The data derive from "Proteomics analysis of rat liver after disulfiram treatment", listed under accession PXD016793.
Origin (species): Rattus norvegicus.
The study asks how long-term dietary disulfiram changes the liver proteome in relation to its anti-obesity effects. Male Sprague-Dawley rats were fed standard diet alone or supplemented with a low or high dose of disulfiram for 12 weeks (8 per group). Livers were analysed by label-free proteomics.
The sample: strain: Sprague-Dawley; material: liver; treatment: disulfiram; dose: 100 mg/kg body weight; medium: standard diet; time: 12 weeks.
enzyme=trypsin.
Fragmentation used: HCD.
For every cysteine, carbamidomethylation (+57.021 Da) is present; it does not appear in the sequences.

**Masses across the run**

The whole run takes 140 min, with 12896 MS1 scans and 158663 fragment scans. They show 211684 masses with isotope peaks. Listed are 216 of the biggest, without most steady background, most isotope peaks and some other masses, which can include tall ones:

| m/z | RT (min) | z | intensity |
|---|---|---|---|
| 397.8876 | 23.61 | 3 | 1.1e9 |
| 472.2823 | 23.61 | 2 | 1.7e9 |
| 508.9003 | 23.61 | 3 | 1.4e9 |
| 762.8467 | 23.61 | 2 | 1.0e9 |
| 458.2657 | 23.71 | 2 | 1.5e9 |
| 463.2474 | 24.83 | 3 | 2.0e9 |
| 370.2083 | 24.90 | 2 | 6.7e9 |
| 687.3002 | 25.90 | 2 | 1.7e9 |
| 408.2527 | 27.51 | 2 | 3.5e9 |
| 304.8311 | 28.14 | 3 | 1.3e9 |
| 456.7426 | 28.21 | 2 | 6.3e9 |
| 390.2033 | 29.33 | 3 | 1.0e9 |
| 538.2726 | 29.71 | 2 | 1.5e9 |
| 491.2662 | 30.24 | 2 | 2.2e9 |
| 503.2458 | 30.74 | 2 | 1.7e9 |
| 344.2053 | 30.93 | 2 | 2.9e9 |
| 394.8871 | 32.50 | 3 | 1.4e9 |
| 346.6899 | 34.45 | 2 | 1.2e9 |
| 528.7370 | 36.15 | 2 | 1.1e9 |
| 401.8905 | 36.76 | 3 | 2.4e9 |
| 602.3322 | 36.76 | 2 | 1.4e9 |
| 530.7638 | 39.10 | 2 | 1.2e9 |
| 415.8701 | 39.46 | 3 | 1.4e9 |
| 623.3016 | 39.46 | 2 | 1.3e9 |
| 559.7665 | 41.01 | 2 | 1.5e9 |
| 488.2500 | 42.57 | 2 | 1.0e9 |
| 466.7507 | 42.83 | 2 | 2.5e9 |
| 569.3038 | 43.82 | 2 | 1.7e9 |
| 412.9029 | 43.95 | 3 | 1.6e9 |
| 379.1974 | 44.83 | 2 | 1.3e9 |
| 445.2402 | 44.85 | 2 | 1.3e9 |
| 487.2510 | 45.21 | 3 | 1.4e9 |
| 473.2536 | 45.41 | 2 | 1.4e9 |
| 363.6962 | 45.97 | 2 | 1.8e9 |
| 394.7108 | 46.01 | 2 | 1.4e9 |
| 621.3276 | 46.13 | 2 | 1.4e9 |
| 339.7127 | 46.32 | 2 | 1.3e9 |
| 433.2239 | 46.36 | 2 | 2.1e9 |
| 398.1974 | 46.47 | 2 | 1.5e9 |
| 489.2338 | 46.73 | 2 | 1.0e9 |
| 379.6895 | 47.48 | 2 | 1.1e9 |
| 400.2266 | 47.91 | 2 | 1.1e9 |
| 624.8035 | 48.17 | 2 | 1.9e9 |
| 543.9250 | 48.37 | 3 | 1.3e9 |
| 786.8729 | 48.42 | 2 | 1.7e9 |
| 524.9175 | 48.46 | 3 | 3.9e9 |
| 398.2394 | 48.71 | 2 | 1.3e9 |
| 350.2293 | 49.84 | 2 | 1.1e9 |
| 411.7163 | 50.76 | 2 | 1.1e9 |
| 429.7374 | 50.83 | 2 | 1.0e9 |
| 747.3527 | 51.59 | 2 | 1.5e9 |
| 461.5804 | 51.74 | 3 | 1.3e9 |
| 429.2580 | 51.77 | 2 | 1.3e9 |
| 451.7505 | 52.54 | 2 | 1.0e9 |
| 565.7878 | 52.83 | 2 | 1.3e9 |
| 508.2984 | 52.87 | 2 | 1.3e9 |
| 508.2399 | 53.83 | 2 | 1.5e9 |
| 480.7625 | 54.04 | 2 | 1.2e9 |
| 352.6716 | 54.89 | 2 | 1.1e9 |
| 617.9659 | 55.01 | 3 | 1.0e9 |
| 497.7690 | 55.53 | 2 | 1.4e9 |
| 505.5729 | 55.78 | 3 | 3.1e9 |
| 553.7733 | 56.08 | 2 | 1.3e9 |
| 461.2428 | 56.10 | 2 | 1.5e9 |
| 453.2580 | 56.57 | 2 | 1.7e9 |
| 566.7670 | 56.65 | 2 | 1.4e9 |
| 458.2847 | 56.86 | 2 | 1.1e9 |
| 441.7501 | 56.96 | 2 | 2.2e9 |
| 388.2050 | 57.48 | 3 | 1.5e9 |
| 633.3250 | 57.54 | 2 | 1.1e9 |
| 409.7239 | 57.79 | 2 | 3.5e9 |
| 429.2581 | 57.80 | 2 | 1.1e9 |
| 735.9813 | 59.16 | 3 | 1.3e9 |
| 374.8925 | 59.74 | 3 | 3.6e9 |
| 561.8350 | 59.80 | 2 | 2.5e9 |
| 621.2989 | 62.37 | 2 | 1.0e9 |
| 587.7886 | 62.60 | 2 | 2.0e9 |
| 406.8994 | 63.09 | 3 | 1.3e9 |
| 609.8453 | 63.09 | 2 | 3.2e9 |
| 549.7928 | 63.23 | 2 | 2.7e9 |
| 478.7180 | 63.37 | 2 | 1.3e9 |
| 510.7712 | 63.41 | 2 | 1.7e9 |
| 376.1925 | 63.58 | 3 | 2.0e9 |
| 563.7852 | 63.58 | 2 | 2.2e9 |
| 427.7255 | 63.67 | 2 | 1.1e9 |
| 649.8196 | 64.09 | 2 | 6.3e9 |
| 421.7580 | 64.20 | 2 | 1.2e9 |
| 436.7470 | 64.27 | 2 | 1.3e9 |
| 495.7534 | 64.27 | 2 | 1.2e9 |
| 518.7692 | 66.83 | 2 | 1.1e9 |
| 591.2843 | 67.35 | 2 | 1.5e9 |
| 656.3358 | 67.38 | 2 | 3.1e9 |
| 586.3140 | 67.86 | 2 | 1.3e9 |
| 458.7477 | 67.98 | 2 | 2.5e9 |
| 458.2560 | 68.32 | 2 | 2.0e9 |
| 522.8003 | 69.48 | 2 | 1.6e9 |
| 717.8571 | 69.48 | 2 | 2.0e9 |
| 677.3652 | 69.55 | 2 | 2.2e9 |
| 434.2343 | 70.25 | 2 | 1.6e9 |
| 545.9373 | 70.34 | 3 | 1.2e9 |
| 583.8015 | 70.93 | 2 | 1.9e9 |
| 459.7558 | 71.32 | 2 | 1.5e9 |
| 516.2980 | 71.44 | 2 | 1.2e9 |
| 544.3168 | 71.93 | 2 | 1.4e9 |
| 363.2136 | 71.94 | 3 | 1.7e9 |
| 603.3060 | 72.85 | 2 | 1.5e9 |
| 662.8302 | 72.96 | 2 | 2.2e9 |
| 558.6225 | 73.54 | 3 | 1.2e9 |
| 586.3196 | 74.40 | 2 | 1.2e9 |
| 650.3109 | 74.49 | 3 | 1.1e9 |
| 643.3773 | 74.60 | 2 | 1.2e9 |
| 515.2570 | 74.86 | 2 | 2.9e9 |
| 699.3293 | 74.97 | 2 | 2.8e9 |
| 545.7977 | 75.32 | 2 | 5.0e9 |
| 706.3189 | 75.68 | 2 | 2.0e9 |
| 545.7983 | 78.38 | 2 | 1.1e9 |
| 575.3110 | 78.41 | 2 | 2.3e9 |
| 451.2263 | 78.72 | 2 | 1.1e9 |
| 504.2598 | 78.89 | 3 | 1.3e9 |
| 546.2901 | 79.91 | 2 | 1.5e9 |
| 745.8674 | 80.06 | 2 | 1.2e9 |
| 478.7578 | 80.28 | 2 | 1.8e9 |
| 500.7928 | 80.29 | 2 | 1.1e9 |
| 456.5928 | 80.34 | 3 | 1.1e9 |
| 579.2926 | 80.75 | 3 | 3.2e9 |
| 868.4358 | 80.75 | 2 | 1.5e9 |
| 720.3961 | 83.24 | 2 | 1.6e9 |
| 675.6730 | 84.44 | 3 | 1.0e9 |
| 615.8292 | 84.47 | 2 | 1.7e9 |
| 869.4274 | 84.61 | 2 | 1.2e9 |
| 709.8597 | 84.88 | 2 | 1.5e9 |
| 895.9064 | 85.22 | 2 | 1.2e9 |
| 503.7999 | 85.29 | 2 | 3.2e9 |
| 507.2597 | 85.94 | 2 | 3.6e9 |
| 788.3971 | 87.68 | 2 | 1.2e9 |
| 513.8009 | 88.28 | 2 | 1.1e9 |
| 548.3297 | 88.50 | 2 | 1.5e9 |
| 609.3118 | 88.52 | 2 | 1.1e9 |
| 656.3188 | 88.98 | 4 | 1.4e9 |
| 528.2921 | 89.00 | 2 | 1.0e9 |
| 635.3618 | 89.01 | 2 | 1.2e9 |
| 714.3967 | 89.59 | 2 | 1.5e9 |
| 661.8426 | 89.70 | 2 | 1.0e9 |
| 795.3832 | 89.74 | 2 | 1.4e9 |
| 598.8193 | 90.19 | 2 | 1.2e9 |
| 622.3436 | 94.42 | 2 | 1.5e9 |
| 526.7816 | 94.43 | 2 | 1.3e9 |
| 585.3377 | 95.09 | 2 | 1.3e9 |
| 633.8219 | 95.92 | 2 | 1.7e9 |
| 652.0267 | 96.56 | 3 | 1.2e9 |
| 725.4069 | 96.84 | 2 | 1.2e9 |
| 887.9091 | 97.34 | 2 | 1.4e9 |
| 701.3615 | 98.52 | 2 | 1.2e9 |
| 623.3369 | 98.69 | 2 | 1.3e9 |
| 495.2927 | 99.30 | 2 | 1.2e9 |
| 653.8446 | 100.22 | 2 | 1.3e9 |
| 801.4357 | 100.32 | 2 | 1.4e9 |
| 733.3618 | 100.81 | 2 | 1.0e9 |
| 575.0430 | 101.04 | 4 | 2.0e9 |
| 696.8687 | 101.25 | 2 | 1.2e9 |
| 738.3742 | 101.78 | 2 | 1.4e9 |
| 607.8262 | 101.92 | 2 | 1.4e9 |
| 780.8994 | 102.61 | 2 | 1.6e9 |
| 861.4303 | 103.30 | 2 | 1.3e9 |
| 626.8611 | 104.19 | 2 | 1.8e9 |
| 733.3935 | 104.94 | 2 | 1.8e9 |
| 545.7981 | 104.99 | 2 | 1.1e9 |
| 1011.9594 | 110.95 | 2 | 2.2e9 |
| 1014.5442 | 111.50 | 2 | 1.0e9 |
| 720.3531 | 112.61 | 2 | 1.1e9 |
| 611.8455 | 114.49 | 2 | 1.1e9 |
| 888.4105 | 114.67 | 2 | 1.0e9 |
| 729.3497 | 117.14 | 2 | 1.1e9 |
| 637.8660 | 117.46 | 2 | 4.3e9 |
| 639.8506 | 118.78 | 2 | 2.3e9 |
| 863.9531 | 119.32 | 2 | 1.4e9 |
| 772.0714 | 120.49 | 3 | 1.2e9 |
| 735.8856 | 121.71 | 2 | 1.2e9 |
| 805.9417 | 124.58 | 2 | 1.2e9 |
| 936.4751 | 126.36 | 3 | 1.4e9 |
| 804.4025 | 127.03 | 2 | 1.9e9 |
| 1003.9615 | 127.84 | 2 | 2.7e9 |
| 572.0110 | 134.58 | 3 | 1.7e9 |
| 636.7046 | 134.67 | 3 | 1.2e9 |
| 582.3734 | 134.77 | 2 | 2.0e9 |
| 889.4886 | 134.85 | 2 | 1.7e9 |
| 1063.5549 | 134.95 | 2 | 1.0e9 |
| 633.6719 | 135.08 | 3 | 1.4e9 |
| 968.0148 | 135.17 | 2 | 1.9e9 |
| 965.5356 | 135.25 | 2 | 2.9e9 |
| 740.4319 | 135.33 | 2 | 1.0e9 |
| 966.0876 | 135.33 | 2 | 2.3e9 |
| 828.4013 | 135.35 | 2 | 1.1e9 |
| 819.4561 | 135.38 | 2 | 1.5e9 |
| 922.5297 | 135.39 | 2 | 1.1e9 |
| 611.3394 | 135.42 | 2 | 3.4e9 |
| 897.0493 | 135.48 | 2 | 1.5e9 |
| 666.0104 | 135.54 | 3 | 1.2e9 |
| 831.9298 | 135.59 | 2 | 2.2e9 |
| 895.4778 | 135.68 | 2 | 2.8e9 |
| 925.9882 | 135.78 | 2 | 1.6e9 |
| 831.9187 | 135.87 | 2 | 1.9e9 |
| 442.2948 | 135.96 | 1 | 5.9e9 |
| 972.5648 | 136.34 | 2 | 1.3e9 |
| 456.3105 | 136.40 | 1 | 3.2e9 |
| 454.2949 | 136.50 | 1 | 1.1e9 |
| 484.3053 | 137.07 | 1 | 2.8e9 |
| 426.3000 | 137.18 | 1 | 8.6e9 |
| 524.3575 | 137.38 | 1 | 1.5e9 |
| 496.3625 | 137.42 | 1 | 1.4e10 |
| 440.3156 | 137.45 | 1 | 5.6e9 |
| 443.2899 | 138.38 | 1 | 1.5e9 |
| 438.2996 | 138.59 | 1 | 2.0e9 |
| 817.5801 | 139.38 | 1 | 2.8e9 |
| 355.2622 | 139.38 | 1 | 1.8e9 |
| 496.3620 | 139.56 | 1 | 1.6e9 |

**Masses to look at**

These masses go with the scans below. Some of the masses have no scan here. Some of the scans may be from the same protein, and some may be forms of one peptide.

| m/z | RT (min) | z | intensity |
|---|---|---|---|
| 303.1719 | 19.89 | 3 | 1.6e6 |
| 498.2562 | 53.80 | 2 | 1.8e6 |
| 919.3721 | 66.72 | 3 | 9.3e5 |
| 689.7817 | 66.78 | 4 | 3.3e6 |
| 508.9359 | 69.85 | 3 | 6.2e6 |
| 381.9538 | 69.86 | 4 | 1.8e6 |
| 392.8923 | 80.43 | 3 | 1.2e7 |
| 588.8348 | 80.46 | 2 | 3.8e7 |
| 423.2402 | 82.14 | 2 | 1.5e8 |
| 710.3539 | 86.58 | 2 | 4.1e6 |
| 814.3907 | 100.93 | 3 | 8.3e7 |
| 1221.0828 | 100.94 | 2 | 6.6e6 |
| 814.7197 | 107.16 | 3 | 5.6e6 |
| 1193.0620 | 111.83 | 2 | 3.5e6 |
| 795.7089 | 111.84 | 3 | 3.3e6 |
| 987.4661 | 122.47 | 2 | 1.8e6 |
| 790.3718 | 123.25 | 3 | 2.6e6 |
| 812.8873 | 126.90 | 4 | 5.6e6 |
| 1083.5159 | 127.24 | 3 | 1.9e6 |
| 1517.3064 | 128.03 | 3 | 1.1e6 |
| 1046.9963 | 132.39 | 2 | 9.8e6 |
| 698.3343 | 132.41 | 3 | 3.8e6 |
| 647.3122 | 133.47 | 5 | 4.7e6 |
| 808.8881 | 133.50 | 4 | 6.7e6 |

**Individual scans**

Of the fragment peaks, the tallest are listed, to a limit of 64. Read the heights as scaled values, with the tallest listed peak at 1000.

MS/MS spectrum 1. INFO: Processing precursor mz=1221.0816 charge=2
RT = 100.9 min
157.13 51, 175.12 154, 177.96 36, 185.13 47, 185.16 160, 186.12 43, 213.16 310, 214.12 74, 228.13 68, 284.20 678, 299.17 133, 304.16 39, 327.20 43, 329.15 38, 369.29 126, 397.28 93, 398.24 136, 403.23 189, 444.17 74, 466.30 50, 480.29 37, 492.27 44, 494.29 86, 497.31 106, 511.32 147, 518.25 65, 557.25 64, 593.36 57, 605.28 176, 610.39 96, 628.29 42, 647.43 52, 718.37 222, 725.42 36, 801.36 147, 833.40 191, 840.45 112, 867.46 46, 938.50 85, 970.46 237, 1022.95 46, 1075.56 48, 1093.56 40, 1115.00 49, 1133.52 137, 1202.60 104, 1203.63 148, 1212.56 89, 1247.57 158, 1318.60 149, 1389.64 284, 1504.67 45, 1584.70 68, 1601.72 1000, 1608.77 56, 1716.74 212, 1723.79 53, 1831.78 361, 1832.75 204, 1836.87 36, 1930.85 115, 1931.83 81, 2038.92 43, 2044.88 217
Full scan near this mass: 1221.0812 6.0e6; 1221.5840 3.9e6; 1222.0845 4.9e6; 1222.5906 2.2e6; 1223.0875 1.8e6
Peak assignments:
157.13,internal-IA-CO
175.12,y1
185.13,internal-IA
185.16,a2
186.12,internal-NV-CO
213.16,b2
214.12,internal-NV
228.13,internal-IN
284.20,b3
299.17,internal-AIN
304.16,y2
327.20,internal-INV
329.15,internal-NVD
369.29,a4
397.28,b4
398.24,internal-AINV
403.23,y3
444.17,internal-NVDD
494.29,b5-NH3
511.32,b5
518.25,y4
593.36,b6-NH3
605.28,y5
610.39,b6
718.37,y6
725.42,b7
801.36,y14^2
833.40,y7
840.45,b8
970.46,y8
1022.95,y18^2
1115.00,y20^2
1133.52,y9
1212.56,prec-NH3^2
1247.57,y10
1318.60,y11
1389.64,y12
1504.67,y13
1584.70,y14-NH3
1601.72,y14
1608.77,b15
1716.74,y15
1723.79,b16
1831.78,y16
1836.87,b17
1930.85,y17
2038.92,b19
2044.88,y18
Hits:
1. VIAINVDDPDAANYHDISDVER (confidence 99%)

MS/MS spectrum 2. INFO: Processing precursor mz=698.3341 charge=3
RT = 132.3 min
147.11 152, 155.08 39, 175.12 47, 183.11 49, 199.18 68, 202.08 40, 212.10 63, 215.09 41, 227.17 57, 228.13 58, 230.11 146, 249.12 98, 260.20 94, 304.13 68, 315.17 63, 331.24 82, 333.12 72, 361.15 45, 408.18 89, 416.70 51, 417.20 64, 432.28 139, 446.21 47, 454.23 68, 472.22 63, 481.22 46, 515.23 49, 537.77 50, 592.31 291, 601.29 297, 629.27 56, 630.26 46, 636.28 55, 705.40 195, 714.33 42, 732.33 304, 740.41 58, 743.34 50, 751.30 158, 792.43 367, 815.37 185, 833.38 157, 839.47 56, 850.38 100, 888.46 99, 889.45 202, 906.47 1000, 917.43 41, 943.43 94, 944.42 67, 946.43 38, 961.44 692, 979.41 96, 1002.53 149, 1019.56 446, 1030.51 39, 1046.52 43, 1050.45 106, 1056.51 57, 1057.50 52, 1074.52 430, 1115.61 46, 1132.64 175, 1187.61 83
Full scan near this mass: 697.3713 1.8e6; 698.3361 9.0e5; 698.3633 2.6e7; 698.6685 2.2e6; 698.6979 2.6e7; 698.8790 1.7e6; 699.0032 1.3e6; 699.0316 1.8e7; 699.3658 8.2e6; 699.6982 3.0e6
Peak assignments:
175.12,y1
230.11,y4-NH3^2
249.12,a2
636.28,y5
751.30,y6
850.38,y7
979.41,y8
1050.45,y9
Hits:
1. EFPGLADVTIAEVDCTAER (confidence 90%)
Probable second peptide in the scan: KAGGTGEMTQLLNSLCTAIK [z=3] - y1 147.11, y2 260.20, y3 331.24, y4 432.28, y5 592.31, b7 601.29, y6 705.40, b8 732.33, y7 792.43, b9 833.38, y8 906.47, b10 961.44, y9 1019.56, b11 1074.52, y10 1132.64, b12 1187.61

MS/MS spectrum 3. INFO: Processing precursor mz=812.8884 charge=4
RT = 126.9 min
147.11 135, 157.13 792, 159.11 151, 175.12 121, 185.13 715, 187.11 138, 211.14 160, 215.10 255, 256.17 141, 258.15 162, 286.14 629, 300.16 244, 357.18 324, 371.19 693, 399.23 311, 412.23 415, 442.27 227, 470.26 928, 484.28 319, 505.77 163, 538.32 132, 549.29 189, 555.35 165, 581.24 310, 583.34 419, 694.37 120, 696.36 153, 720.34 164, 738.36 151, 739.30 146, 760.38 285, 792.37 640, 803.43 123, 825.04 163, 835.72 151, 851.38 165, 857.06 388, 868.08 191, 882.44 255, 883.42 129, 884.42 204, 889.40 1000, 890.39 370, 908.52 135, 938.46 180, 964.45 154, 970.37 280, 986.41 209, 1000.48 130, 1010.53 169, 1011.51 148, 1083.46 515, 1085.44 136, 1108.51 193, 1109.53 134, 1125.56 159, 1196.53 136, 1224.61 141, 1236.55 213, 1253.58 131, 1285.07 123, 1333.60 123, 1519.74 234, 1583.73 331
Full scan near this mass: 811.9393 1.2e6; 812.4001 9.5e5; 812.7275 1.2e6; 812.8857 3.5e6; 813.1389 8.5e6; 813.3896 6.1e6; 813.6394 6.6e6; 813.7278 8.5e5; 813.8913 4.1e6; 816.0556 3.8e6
Peak assignments:
147.11,y1
157.13,a2
185.13,b2
187.11,internal-VD-CO
211.14,internal-LP
215.10,internal-VD
258.15,y2-NH3
286.14,internal-VDA
300.16,internal-DAL
399.23,b4
412.23,y3
470.26,b5
505.77,y7^2
549.29,y4
555.35,a6
581.24,internal-PPPCE
583.34,b6
696.36,y5
760.38,y12-CH4SO^2
792.37,y12^2
857.06,y21^3
882.44,y6
889.40,y22^3
964.45,y15^2
1010.53,y7
1125.56,y8
1224.61,y9
1236.55,y20^2
1285.07,y21^2
1333.60,y22^2
1519.74,y12-CH4SO
1583.73,y12
Hits:
1. AIVDALPPPCESACALPM(+15.99)DVDKWFHHQK (confidence 99%)

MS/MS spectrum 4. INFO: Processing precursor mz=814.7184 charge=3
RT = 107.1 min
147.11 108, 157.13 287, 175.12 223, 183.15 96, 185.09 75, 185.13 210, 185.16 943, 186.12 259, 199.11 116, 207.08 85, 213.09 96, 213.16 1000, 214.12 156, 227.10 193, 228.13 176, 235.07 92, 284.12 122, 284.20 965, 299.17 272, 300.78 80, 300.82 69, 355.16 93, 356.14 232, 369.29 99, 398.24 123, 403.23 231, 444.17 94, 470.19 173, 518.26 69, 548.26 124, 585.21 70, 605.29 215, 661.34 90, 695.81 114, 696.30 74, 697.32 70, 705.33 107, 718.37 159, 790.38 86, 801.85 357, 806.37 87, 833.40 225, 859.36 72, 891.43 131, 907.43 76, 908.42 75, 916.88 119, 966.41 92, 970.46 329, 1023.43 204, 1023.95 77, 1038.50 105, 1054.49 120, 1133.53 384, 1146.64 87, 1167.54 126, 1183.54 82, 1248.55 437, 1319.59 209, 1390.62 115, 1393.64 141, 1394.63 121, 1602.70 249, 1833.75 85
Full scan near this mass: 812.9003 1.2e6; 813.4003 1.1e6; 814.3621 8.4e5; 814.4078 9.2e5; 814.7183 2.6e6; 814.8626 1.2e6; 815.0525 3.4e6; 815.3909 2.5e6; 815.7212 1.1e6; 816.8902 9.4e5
Against scan 1, the neutral mass is about 0.98 Da heavier. Recurring here: scan 1's y1, y3, y4, y5, y6, y7, y8 and y9. Shifted by that mass, divided by the ion's charge: scan 1's y10 to 1248.55, y11 to 1319.59, y12 to 1390.62, y14 to 1602.70, y14^2 to 801.85.
Peak assignments:
157.13,internal-IA-CO
175.12,y1
185.09,internal-DP-CO
185.13,internal-IA
185.16,a2
186.12,internal-NV-CO
213.09,internal-DP
213.16,b2
214.12,internal-NV
228.13,internal-IN
284.12,internal-PDA
284.20,b3
299.17,internal-AIN
355.16,internal-PDAA
398.24,internal-AINV
403.23,y3
444.17,internal-NVDD
470.19,internal-PDAAN(+0.98)
518.26,y4
605.29,y5
695.81,y12^2
718.37,y6
801.85,y14^2
833.40,y7
859.36,y15^2
916.88,y16^2
966.41,y17^2
970.46,y8
1023.43,y18^2
1133.53,y9
1248.55,y10
1319.59,y11
1390.62,y12
1602.70,y14
Hits:
1. VIAINVDDPDAAN(+0.98)YHDISDVER (confidence 99%)

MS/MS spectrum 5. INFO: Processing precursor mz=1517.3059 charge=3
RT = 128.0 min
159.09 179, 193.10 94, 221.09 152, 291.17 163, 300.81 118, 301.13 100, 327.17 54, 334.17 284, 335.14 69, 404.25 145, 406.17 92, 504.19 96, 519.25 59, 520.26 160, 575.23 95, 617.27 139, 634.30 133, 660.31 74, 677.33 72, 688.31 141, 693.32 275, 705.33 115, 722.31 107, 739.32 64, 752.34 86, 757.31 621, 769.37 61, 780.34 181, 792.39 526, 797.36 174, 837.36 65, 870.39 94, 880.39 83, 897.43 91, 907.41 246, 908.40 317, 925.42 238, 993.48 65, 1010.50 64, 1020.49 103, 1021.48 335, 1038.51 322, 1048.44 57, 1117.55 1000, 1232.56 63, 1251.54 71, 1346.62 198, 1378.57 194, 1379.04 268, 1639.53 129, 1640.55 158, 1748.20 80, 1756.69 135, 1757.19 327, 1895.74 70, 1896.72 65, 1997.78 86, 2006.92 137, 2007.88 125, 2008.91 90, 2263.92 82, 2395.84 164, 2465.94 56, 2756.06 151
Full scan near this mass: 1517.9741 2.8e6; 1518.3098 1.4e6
Peak assignments:
159.09,imm W
193.10,a2
221.09,b2
291.17,y3
301.13,internal-WN
334.17,b3
335.14,internal-NYG
404.25,y4
406.17,internal-NYGA
520.26,b4
617.27,b5-NH3
634.30,b5
693.32,y6
757.31,internal-PQTWED
769.37,a6
780.34,b6-NH3
792.39,y7
797.36,b6
837.36,b7-NH3
897.43,a8
907.41,y8
908.40,b8-NH3
925.42,b8
1020.49,y9
1021.48,b9-NH3
1038.51,b9
1117.55,y10
1232.56,y11
1346.62,y12
1378.57,y25^2
1748.20,y31-NH3^2
1756.69,y31^2
1757.19,b31-NH3^2
1895.74,y17
2756.06,y25
Hits:
1. GYIWNYGAIPQTWEDPGHSDEHTGCCGDNDPIDVCEIGSK (confidence 90%)

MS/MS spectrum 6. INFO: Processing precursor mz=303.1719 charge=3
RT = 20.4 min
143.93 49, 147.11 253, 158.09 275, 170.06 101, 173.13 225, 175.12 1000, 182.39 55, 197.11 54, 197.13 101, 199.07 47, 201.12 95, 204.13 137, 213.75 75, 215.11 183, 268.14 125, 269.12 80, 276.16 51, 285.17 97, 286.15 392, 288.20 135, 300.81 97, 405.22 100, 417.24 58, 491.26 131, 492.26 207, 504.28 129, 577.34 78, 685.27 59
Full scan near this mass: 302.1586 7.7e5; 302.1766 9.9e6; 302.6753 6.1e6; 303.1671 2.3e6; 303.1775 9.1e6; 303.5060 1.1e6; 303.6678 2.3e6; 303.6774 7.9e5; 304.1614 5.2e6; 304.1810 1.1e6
Peak assignments: no ion series assigned
Hits: unknown

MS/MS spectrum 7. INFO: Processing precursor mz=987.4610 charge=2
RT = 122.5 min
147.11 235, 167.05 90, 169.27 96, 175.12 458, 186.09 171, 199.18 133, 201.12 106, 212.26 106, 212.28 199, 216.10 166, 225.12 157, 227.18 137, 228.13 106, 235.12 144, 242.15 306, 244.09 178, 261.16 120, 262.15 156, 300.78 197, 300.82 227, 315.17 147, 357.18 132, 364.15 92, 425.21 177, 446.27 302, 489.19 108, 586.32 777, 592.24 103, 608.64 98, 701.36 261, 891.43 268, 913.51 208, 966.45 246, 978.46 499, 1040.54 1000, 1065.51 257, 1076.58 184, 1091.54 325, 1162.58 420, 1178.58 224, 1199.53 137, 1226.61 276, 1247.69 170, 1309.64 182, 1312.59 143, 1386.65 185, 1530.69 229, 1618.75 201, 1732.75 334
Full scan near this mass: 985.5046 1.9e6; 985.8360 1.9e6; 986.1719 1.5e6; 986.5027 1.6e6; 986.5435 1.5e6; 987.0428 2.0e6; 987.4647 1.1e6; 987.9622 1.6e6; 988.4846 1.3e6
Peak assignments:
175.12,y1
225.12,b2-NH3
242.15,b2
262.15,y2
357.18,b3
425.21,y3
701.36,y5
1040.54,y8
1226.61,y9
1386.65,y10
1530.69,y12
1732.75,y14
Hits:
1. LQDSGSCWPELYLYSR (confidence 99%)
Probable second peptide in the scan: GHSHFVSDVVISSDGQFALSGSWDGTLR [z=3] - y4 446.27, y8 891.43, y9 978.46, y10 1091.54, y11 1162.58, y12 1309.64

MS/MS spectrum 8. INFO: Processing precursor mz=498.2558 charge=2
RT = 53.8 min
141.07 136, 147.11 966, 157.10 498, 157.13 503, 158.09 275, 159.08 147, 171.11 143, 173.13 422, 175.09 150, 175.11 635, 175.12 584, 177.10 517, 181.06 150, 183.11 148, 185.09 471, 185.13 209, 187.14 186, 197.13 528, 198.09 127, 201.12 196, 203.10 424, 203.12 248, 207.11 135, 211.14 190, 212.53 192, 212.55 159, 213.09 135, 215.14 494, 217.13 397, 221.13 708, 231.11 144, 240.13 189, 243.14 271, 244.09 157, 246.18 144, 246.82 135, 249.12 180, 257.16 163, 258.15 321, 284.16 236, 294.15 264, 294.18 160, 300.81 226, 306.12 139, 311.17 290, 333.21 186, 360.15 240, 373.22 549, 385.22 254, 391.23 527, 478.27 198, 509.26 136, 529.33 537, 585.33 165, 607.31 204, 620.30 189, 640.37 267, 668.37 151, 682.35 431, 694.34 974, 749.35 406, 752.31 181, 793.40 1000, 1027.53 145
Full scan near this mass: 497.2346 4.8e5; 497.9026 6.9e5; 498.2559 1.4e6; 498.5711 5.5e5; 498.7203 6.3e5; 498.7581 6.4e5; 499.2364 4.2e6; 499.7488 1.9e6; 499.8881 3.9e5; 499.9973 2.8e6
Peak assignments:
147.11,y1
175.11,a2
185.09,b2-H2O
203.10,b2
284.16,b3-H2O
294.18,y2
391.23,y3
478.27,y4
607.31,y5
694.34,y6
793.40,y7
Hits:
1. TTVSESPFK (confidence 99%)

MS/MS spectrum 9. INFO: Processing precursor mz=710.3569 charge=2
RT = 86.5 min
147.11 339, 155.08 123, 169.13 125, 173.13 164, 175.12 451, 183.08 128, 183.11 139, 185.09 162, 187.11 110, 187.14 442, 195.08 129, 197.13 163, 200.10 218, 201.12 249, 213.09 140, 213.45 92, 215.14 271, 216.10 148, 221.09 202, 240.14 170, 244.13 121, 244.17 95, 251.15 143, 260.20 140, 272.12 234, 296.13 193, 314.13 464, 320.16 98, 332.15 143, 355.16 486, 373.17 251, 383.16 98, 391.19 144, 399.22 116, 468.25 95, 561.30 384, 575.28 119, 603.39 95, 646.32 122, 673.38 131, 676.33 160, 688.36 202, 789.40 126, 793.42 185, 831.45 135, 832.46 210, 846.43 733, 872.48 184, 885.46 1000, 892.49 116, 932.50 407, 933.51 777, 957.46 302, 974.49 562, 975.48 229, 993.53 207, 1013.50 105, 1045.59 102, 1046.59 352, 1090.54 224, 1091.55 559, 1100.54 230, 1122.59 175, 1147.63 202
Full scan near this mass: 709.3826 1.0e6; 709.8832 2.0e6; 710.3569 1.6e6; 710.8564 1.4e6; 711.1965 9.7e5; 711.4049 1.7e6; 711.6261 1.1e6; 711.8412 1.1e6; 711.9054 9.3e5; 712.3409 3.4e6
Peak assignments:
175.12,y1
213.09,b2-H2O
314.13,b3-H2O
332.15,b3
391.19,y3
399.22,internal-LDGL
561.30,y5
676.33,y6
789.40,y7
846.43,y8
957.46,y9-NH3
974.49,y9
Hits:
1. ETTIQGLDGLSER with an M+1 precursor (confidence 90%)
Probable second peptide in the scan: GDVTITNDGATILK [z=2] - y1 147.11, y2 260.20, b3 272.12, b4 373.17, y8 831.45, y9 932.50, y10 1045.59

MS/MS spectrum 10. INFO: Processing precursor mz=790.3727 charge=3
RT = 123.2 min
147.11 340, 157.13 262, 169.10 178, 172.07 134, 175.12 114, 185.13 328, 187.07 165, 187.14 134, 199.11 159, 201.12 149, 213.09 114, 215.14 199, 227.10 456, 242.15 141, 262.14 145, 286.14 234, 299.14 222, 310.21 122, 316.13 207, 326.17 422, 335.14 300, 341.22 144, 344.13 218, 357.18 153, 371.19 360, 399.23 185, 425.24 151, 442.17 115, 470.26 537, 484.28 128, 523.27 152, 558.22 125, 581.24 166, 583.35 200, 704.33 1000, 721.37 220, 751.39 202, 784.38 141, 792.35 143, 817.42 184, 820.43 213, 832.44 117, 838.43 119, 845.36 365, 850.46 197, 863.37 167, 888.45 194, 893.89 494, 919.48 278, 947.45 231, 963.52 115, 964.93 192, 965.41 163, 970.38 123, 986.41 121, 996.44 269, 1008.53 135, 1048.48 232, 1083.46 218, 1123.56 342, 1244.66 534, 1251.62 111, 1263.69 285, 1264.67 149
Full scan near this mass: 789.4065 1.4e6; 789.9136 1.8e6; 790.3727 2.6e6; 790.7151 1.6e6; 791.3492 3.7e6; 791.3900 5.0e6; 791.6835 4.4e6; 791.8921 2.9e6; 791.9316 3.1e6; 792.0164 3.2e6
Against scan 3, this peptide measures about 879.43 Da lighter. Recurring here: scan 3's b2, b4, b5, b6 and y1. Shifted by that mass, divided by the ion's charge: that scan's y21^2 to 845.36 (y15^2 here), y22^2 to 893.89 (y16^2 here).
Peak assignments:
147.11,y1
157.13,a2
185.13,b2
262.14,y2
286.14,internal-VDA
344.13,internal-PMD
399.23,b4
470.26,b5
558.22,internal-PMDVD
581.24,internal-PPPCE
583.35,b6
704.33,y6
784.38,prec-H2O^3
817.42,y7
845.36,y15^2
888.45,y8
893.89,y16^2
1048.48,y9
Hits:
1. AIVDALPPPCESACALPMDVDK (confidence 90%)

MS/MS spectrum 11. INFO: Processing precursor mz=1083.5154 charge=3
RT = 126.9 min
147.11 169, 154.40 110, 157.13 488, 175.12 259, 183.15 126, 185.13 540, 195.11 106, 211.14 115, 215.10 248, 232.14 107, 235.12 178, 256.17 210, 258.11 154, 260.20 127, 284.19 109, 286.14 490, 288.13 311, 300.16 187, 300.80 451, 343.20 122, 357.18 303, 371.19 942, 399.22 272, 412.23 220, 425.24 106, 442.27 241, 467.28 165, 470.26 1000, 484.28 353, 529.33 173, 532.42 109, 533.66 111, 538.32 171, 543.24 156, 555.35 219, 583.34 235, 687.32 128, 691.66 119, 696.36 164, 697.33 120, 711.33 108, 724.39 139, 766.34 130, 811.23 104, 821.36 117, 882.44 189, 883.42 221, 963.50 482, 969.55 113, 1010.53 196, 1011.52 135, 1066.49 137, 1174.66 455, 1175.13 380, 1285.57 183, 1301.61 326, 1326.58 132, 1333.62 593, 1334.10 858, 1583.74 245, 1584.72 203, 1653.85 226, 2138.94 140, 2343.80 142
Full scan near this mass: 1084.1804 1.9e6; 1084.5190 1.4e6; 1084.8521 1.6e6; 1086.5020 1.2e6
The same neutral mass as scan 3, in a different charge state and at about the same time. Recurring here: that scan's b6, y1, y3, y5, y6, y7, y12 and y22^2.
Peak assignments:
147.11,y1
157.13,a2
185.13,b2
284.19,b3
286.14,internal-VDA
300.16,internal-DAL
343.20,internal-VDK
399.22,b4
412.23,y3
442.27,a5
470.26,b5
555.35,a6
583.34,b6
696.36,y5
882.44,y6
1010.53,y7
1301.61,y22-CH4SO^2
1333.62,y22^2
1583.74,y12
Hits:
1. AIVDALPPPCESACALPM(+15.99)DVDKWFHHQK (confidence 90%)

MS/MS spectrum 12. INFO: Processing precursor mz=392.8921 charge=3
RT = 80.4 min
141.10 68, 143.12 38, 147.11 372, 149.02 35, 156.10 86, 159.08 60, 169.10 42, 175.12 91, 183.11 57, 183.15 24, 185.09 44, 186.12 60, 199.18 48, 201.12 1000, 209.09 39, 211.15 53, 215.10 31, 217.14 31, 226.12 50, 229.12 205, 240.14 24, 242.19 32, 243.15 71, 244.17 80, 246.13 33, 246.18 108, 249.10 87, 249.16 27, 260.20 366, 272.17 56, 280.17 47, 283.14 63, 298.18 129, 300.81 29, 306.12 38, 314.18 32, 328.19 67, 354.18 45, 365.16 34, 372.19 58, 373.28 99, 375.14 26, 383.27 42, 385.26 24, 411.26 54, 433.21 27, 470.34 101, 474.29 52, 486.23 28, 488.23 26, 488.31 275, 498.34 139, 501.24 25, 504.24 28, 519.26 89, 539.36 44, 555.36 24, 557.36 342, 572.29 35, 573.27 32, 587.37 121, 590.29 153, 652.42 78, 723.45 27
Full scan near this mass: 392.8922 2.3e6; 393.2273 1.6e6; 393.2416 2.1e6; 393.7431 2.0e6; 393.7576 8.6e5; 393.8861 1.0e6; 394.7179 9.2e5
Peak assignments:
147.11,y1
226.12,b2-NH3
242.19,y2-H2O
243.15,b2
260.20,y2
328.19,internal-VDI
354.18,b3-H2O
372.19,b3
373.28,y3
433.21,internal-FAVD
488.31,y4
501.24,b4-H2O
519.26,b4
572.29,b5-H2O
587.37,y5
590.29,b5
Hits:
1. NKEFAVDIIK (confidence 99%)

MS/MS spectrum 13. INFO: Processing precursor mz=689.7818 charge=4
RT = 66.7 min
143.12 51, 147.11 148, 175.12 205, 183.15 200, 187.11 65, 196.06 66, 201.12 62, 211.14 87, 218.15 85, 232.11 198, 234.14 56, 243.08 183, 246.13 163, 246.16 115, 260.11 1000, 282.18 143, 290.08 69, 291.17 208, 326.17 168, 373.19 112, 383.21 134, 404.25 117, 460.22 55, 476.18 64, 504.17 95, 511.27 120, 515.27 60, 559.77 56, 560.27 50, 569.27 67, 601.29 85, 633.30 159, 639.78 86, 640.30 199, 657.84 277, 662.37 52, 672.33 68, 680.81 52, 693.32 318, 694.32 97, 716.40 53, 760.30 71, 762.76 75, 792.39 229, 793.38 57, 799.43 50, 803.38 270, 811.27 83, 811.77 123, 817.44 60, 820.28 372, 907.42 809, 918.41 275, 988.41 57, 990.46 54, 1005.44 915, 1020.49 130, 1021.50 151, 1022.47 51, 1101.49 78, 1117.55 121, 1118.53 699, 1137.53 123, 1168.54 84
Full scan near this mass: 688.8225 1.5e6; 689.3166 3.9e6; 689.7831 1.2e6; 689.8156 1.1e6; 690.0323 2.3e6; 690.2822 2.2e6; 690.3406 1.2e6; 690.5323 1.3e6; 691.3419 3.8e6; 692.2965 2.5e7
Relative to scan 5, this peptide measures about 1793.80 Da lighter. Shared peaks include scan 5's y3, y4, y6, y7, y8, y9 and y10.
Peak assignments:
147.11,y1
234.14,y2
291.17,y3
326.17,internal-DPI
404.25,y4
504.17,internal-DVCE
693.32,y6
760.30,b7
762.76,b14^2
792.39,y7
811.27,b15-H2O^2
811.77,b15-NH3^2
820.28,b15^2
907.42,y8
1020.49,y9
1021.50,y9 13C
1117.55,y10
Hits:
1. PGHSDEHTGCCGDNDPIDVCEIGSK (confidence 90%)

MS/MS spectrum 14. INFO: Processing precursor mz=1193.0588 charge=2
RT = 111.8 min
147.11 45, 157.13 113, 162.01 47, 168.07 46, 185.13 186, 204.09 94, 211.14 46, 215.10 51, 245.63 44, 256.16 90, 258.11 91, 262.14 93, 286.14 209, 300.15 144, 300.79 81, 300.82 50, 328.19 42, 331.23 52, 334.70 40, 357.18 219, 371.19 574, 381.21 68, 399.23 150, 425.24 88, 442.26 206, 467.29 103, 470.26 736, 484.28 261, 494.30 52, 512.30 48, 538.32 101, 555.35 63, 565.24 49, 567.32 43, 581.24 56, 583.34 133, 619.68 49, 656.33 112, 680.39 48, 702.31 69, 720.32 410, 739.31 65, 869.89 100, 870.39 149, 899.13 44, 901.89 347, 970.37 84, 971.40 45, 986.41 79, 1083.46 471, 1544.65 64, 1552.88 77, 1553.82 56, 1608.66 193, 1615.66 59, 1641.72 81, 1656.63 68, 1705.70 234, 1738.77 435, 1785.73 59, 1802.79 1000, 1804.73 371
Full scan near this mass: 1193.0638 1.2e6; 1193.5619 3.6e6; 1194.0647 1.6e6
Against scan 10, this peptide measures about 16.01 Da heavier. The peaks in common include that scan's b2, b4, b5, b6, y1 and y2. Shifted by that mass, divided by the ion's charge: that scan's y6 to 720.32, y16^2 to 901.89.
Peak assignments:
147.11,y1
157.13,a2
185.13,b2
211.14,internal-LP
262.14,y2
286.14,internal-VDA
300.15,internal-DAL
328.19,internal-IVD
381.21,b4-H2O
399.23,b4
442.26,a5
470.26,b5
555.35,a6
581.24,internal-PPPCE
583.34,b6
656.33,y6-CH4SO
680.39,b7
702.31,y6-H2O
720.32,y6
869.89,y16-CH4SO^2
870.39,y16-CH4SO^2 13C
901.89,y16^2
1608.66,y14
1641.72,y15-CH4SO
1705.70,y15
1738.77,y16-CH4SO
1785.73,y16-NH3
1802.79,y16
Hits:
1. AIVDALPPPCESACALPM(+15.99)DVDK (confidence 90%)

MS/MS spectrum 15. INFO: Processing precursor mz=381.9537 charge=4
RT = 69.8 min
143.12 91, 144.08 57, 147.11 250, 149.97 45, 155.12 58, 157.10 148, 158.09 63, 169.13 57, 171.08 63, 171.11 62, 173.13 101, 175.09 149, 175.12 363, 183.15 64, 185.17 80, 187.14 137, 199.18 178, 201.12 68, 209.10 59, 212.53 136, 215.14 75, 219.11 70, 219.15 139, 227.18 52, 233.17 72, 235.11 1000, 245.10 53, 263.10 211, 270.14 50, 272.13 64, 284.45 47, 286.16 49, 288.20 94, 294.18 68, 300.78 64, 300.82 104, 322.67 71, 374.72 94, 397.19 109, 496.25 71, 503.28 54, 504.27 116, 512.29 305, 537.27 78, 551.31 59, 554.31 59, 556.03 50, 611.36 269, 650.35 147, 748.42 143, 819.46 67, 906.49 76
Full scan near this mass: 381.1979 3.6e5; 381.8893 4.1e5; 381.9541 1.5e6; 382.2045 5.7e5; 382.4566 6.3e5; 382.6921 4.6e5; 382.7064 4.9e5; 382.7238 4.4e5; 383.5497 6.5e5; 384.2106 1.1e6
Peak assignments:
157.10,b2
158.09,y1-NH3
175.12,y1
272.13,b3
288.20,y2
374.72,y6^2
397.19,internal-TSAH
504.27,y9^2
512.29,y4
611.36,y5
748.42,y6
819.46,y7
906.49,y8
Hits:
1. GVDFVTSAHVSHLR (confidence 99%)

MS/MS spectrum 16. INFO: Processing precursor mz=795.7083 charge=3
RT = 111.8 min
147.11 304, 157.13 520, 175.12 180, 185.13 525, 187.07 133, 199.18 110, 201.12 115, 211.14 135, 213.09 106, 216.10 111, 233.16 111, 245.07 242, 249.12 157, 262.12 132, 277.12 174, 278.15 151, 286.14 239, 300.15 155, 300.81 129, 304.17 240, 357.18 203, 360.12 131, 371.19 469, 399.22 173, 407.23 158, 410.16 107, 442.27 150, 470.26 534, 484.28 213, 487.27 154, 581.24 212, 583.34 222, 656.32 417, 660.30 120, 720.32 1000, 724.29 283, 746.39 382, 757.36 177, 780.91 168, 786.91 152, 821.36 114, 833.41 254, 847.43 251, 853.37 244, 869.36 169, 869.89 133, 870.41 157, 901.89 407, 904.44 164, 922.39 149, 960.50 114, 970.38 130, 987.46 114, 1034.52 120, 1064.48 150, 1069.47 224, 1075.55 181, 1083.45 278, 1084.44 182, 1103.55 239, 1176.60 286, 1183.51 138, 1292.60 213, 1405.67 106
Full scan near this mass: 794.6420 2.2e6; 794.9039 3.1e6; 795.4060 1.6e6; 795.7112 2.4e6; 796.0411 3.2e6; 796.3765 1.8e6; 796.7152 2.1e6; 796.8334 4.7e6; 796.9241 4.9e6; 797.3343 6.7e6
The same neutral mass as scan 14, at another charge and at about the same time. Recurring here: that scan's b2, b4, b5, b6, y1, y6 and y16^2.
Peak assignments:
147.11,y1
157.13,a2
185.13,b2
286.14,internal-VDA
300.15,internal-DAL
360.12,internal-PM(+15.99)D
399.22,b4
442.27,a5
470.26,b5
581.24,internal-PPPCE
583.34,b6
656.32,y6-CH4SO
720.32,y6
833.41,y7
853.37,y15^2
869.89,y16-CH4SO^2
901.89,y16^2
904.44,y8
1064.48,y9
Hits:
1. AIVDALPPPCESACALPM(+15.99)DVDK (confidence 99%)

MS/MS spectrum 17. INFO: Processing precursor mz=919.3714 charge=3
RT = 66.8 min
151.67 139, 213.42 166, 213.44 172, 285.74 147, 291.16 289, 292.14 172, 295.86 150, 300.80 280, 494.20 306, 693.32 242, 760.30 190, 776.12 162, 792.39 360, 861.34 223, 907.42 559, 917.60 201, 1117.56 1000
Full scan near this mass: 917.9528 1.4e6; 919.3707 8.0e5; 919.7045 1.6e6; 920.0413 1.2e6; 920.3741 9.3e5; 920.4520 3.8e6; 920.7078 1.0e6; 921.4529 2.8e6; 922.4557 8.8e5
The same neutral mass as scan 13, in a different charge state and at about the same time. Recurring here: that scan's b7, y3, y6, y7, y8 and y10.
Peak assignments:
291.16,y3
292.14,b3
494.20,b5
693.32,y6
760.30,b7
792.39,y7
861.34,b8
907.42,y8
1117.56,y10
Hits:
1. PGHSDEHTGCCGDNDPIDVCEIGSK (confidence 90%)

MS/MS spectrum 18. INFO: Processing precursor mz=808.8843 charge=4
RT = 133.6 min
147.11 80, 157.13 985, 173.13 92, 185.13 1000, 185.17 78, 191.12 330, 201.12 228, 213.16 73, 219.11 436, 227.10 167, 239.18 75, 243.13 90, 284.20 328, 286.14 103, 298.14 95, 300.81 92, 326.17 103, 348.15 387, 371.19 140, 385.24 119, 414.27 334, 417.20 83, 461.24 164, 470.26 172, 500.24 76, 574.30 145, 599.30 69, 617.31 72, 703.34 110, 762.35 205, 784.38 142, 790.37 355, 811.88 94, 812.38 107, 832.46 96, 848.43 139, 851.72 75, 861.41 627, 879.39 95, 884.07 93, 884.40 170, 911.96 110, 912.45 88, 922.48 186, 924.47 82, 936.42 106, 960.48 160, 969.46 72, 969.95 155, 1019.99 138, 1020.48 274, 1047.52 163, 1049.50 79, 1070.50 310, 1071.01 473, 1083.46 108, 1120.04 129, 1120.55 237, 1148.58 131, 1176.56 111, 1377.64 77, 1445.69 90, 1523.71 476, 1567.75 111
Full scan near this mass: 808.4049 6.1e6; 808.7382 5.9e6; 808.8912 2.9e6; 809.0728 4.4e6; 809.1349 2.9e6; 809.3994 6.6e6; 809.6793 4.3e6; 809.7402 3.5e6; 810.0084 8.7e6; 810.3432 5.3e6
Relative to scan 11, this peptide measures about 16.02 Da lighter. Recurring here: that scan's b2, b3, b5 and y1.
Peak assignments:
147.11,y1
157.13,a2
185.13,b2
284.20,b3
286.14,internal-VDA
470.26,b5
784.38,y12^2
851.72,y21^3
884.07,y22^3
884.40,y22^3 13C
1567.75,y12
Hits:
1. AIVDALPPPCESACALPMDVDKWFHHQK (confidence 90%)

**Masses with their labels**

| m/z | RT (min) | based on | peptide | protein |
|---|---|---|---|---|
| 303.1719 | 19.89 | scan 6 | not assigned | - |
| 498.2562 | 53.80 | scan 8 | TTVSESPFK | Ppa1 |
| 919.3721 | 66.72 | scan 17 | PGHSDEHTGCCGDNDPIDVCEIGSK | Ppa1 |
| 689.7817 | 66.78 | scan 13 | PGHSDEHTGCCGDNDPIDVCEIGSK | Ppa1 |
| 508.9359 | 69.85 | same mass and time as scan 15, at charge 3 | GVDFVTSAHVSHLR | Tmem53 |
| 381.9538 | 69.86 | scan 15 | GVDFVTSAHVSHLR | Tmem53 |
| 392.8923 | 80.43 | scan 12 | NKEFAVDIIK | Ppa1 |
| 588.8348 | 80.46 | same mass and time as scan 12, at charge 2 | NKEFAVDIIK | Ppa1 |
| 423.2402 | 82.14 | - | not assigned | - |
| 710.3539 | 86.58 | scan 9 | ETTIQGLDGLSER with an M+1 precursor | Aldob |
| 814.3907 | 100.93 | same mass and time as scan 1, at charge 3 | VIAINVDDPDAANYHDISDVER | Ppa1 |
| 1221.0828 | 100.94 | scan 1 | VIAINVDDPDAANYHDISDVER | Ppa1 |
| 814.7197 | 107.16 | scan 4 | VIAINVDDPDAAN(+0.98)YHDISDVER | Ppa1 |
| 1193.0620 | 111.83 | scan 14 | AIVDALPPPCESACALPM(+15.99)DVDK | Ppa1 |
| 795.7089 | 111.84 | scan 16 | AIVDALPPPCESACALPM(+15.99)DVDK | Ppa1 |
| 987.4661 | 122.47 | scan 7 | LQDSGSCWPELYLYSR | Tmem53 |
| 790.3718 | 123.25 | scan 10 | AIVDALPPPCESACALPMDVDK | Ppa1 |
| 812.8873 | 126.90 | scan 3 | AIVDALPPPCESACALPM(+15.99)DVDKWFHHQK | Ppa1 |
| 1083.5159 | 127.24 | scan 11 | AIVDALPPPCESACALPM(+15.99)DVDKWFHHQK | Ppa1 |
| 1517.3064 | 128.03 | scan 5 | GYIWNYGAIPQTWEDPGHSDEHTGCCGDNDPIDVCEIGSK | Ppa1 |
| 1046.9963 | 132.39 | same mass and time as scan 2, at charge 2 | EFPGLADVTIAEVDCTAER | Txndc5 |
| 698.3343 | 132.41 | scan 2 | EFPGLADVTIAEVDCTAER | Txndc5 |
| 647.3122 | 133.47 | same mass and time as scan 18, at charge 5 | AIVDALPPPCESACALPMDVDKWFHHQK | Ppa1 |
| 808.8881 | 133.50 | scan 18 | AIVDALPPPCESACALPMDVDKWFHHQK | Ppa1 |

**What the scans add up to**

- Scans 1, 3, 4, 5, 8, 10, 11, 12, 13, 14, 16, 17 and 18: 7 peptides of inorganic diphosphatase (Ppa1, Q499R7). These scans cover residues 131-170, 198-219, 254-263, 287-295 and 303-330 of its 331 residues.
- Scans 7 and 15: 2 peptides of Transmembrane protein 53 (Tmem53, A0ABK0L8W6). These scans cover residues 220-235 and 261-274 of its 294 residues.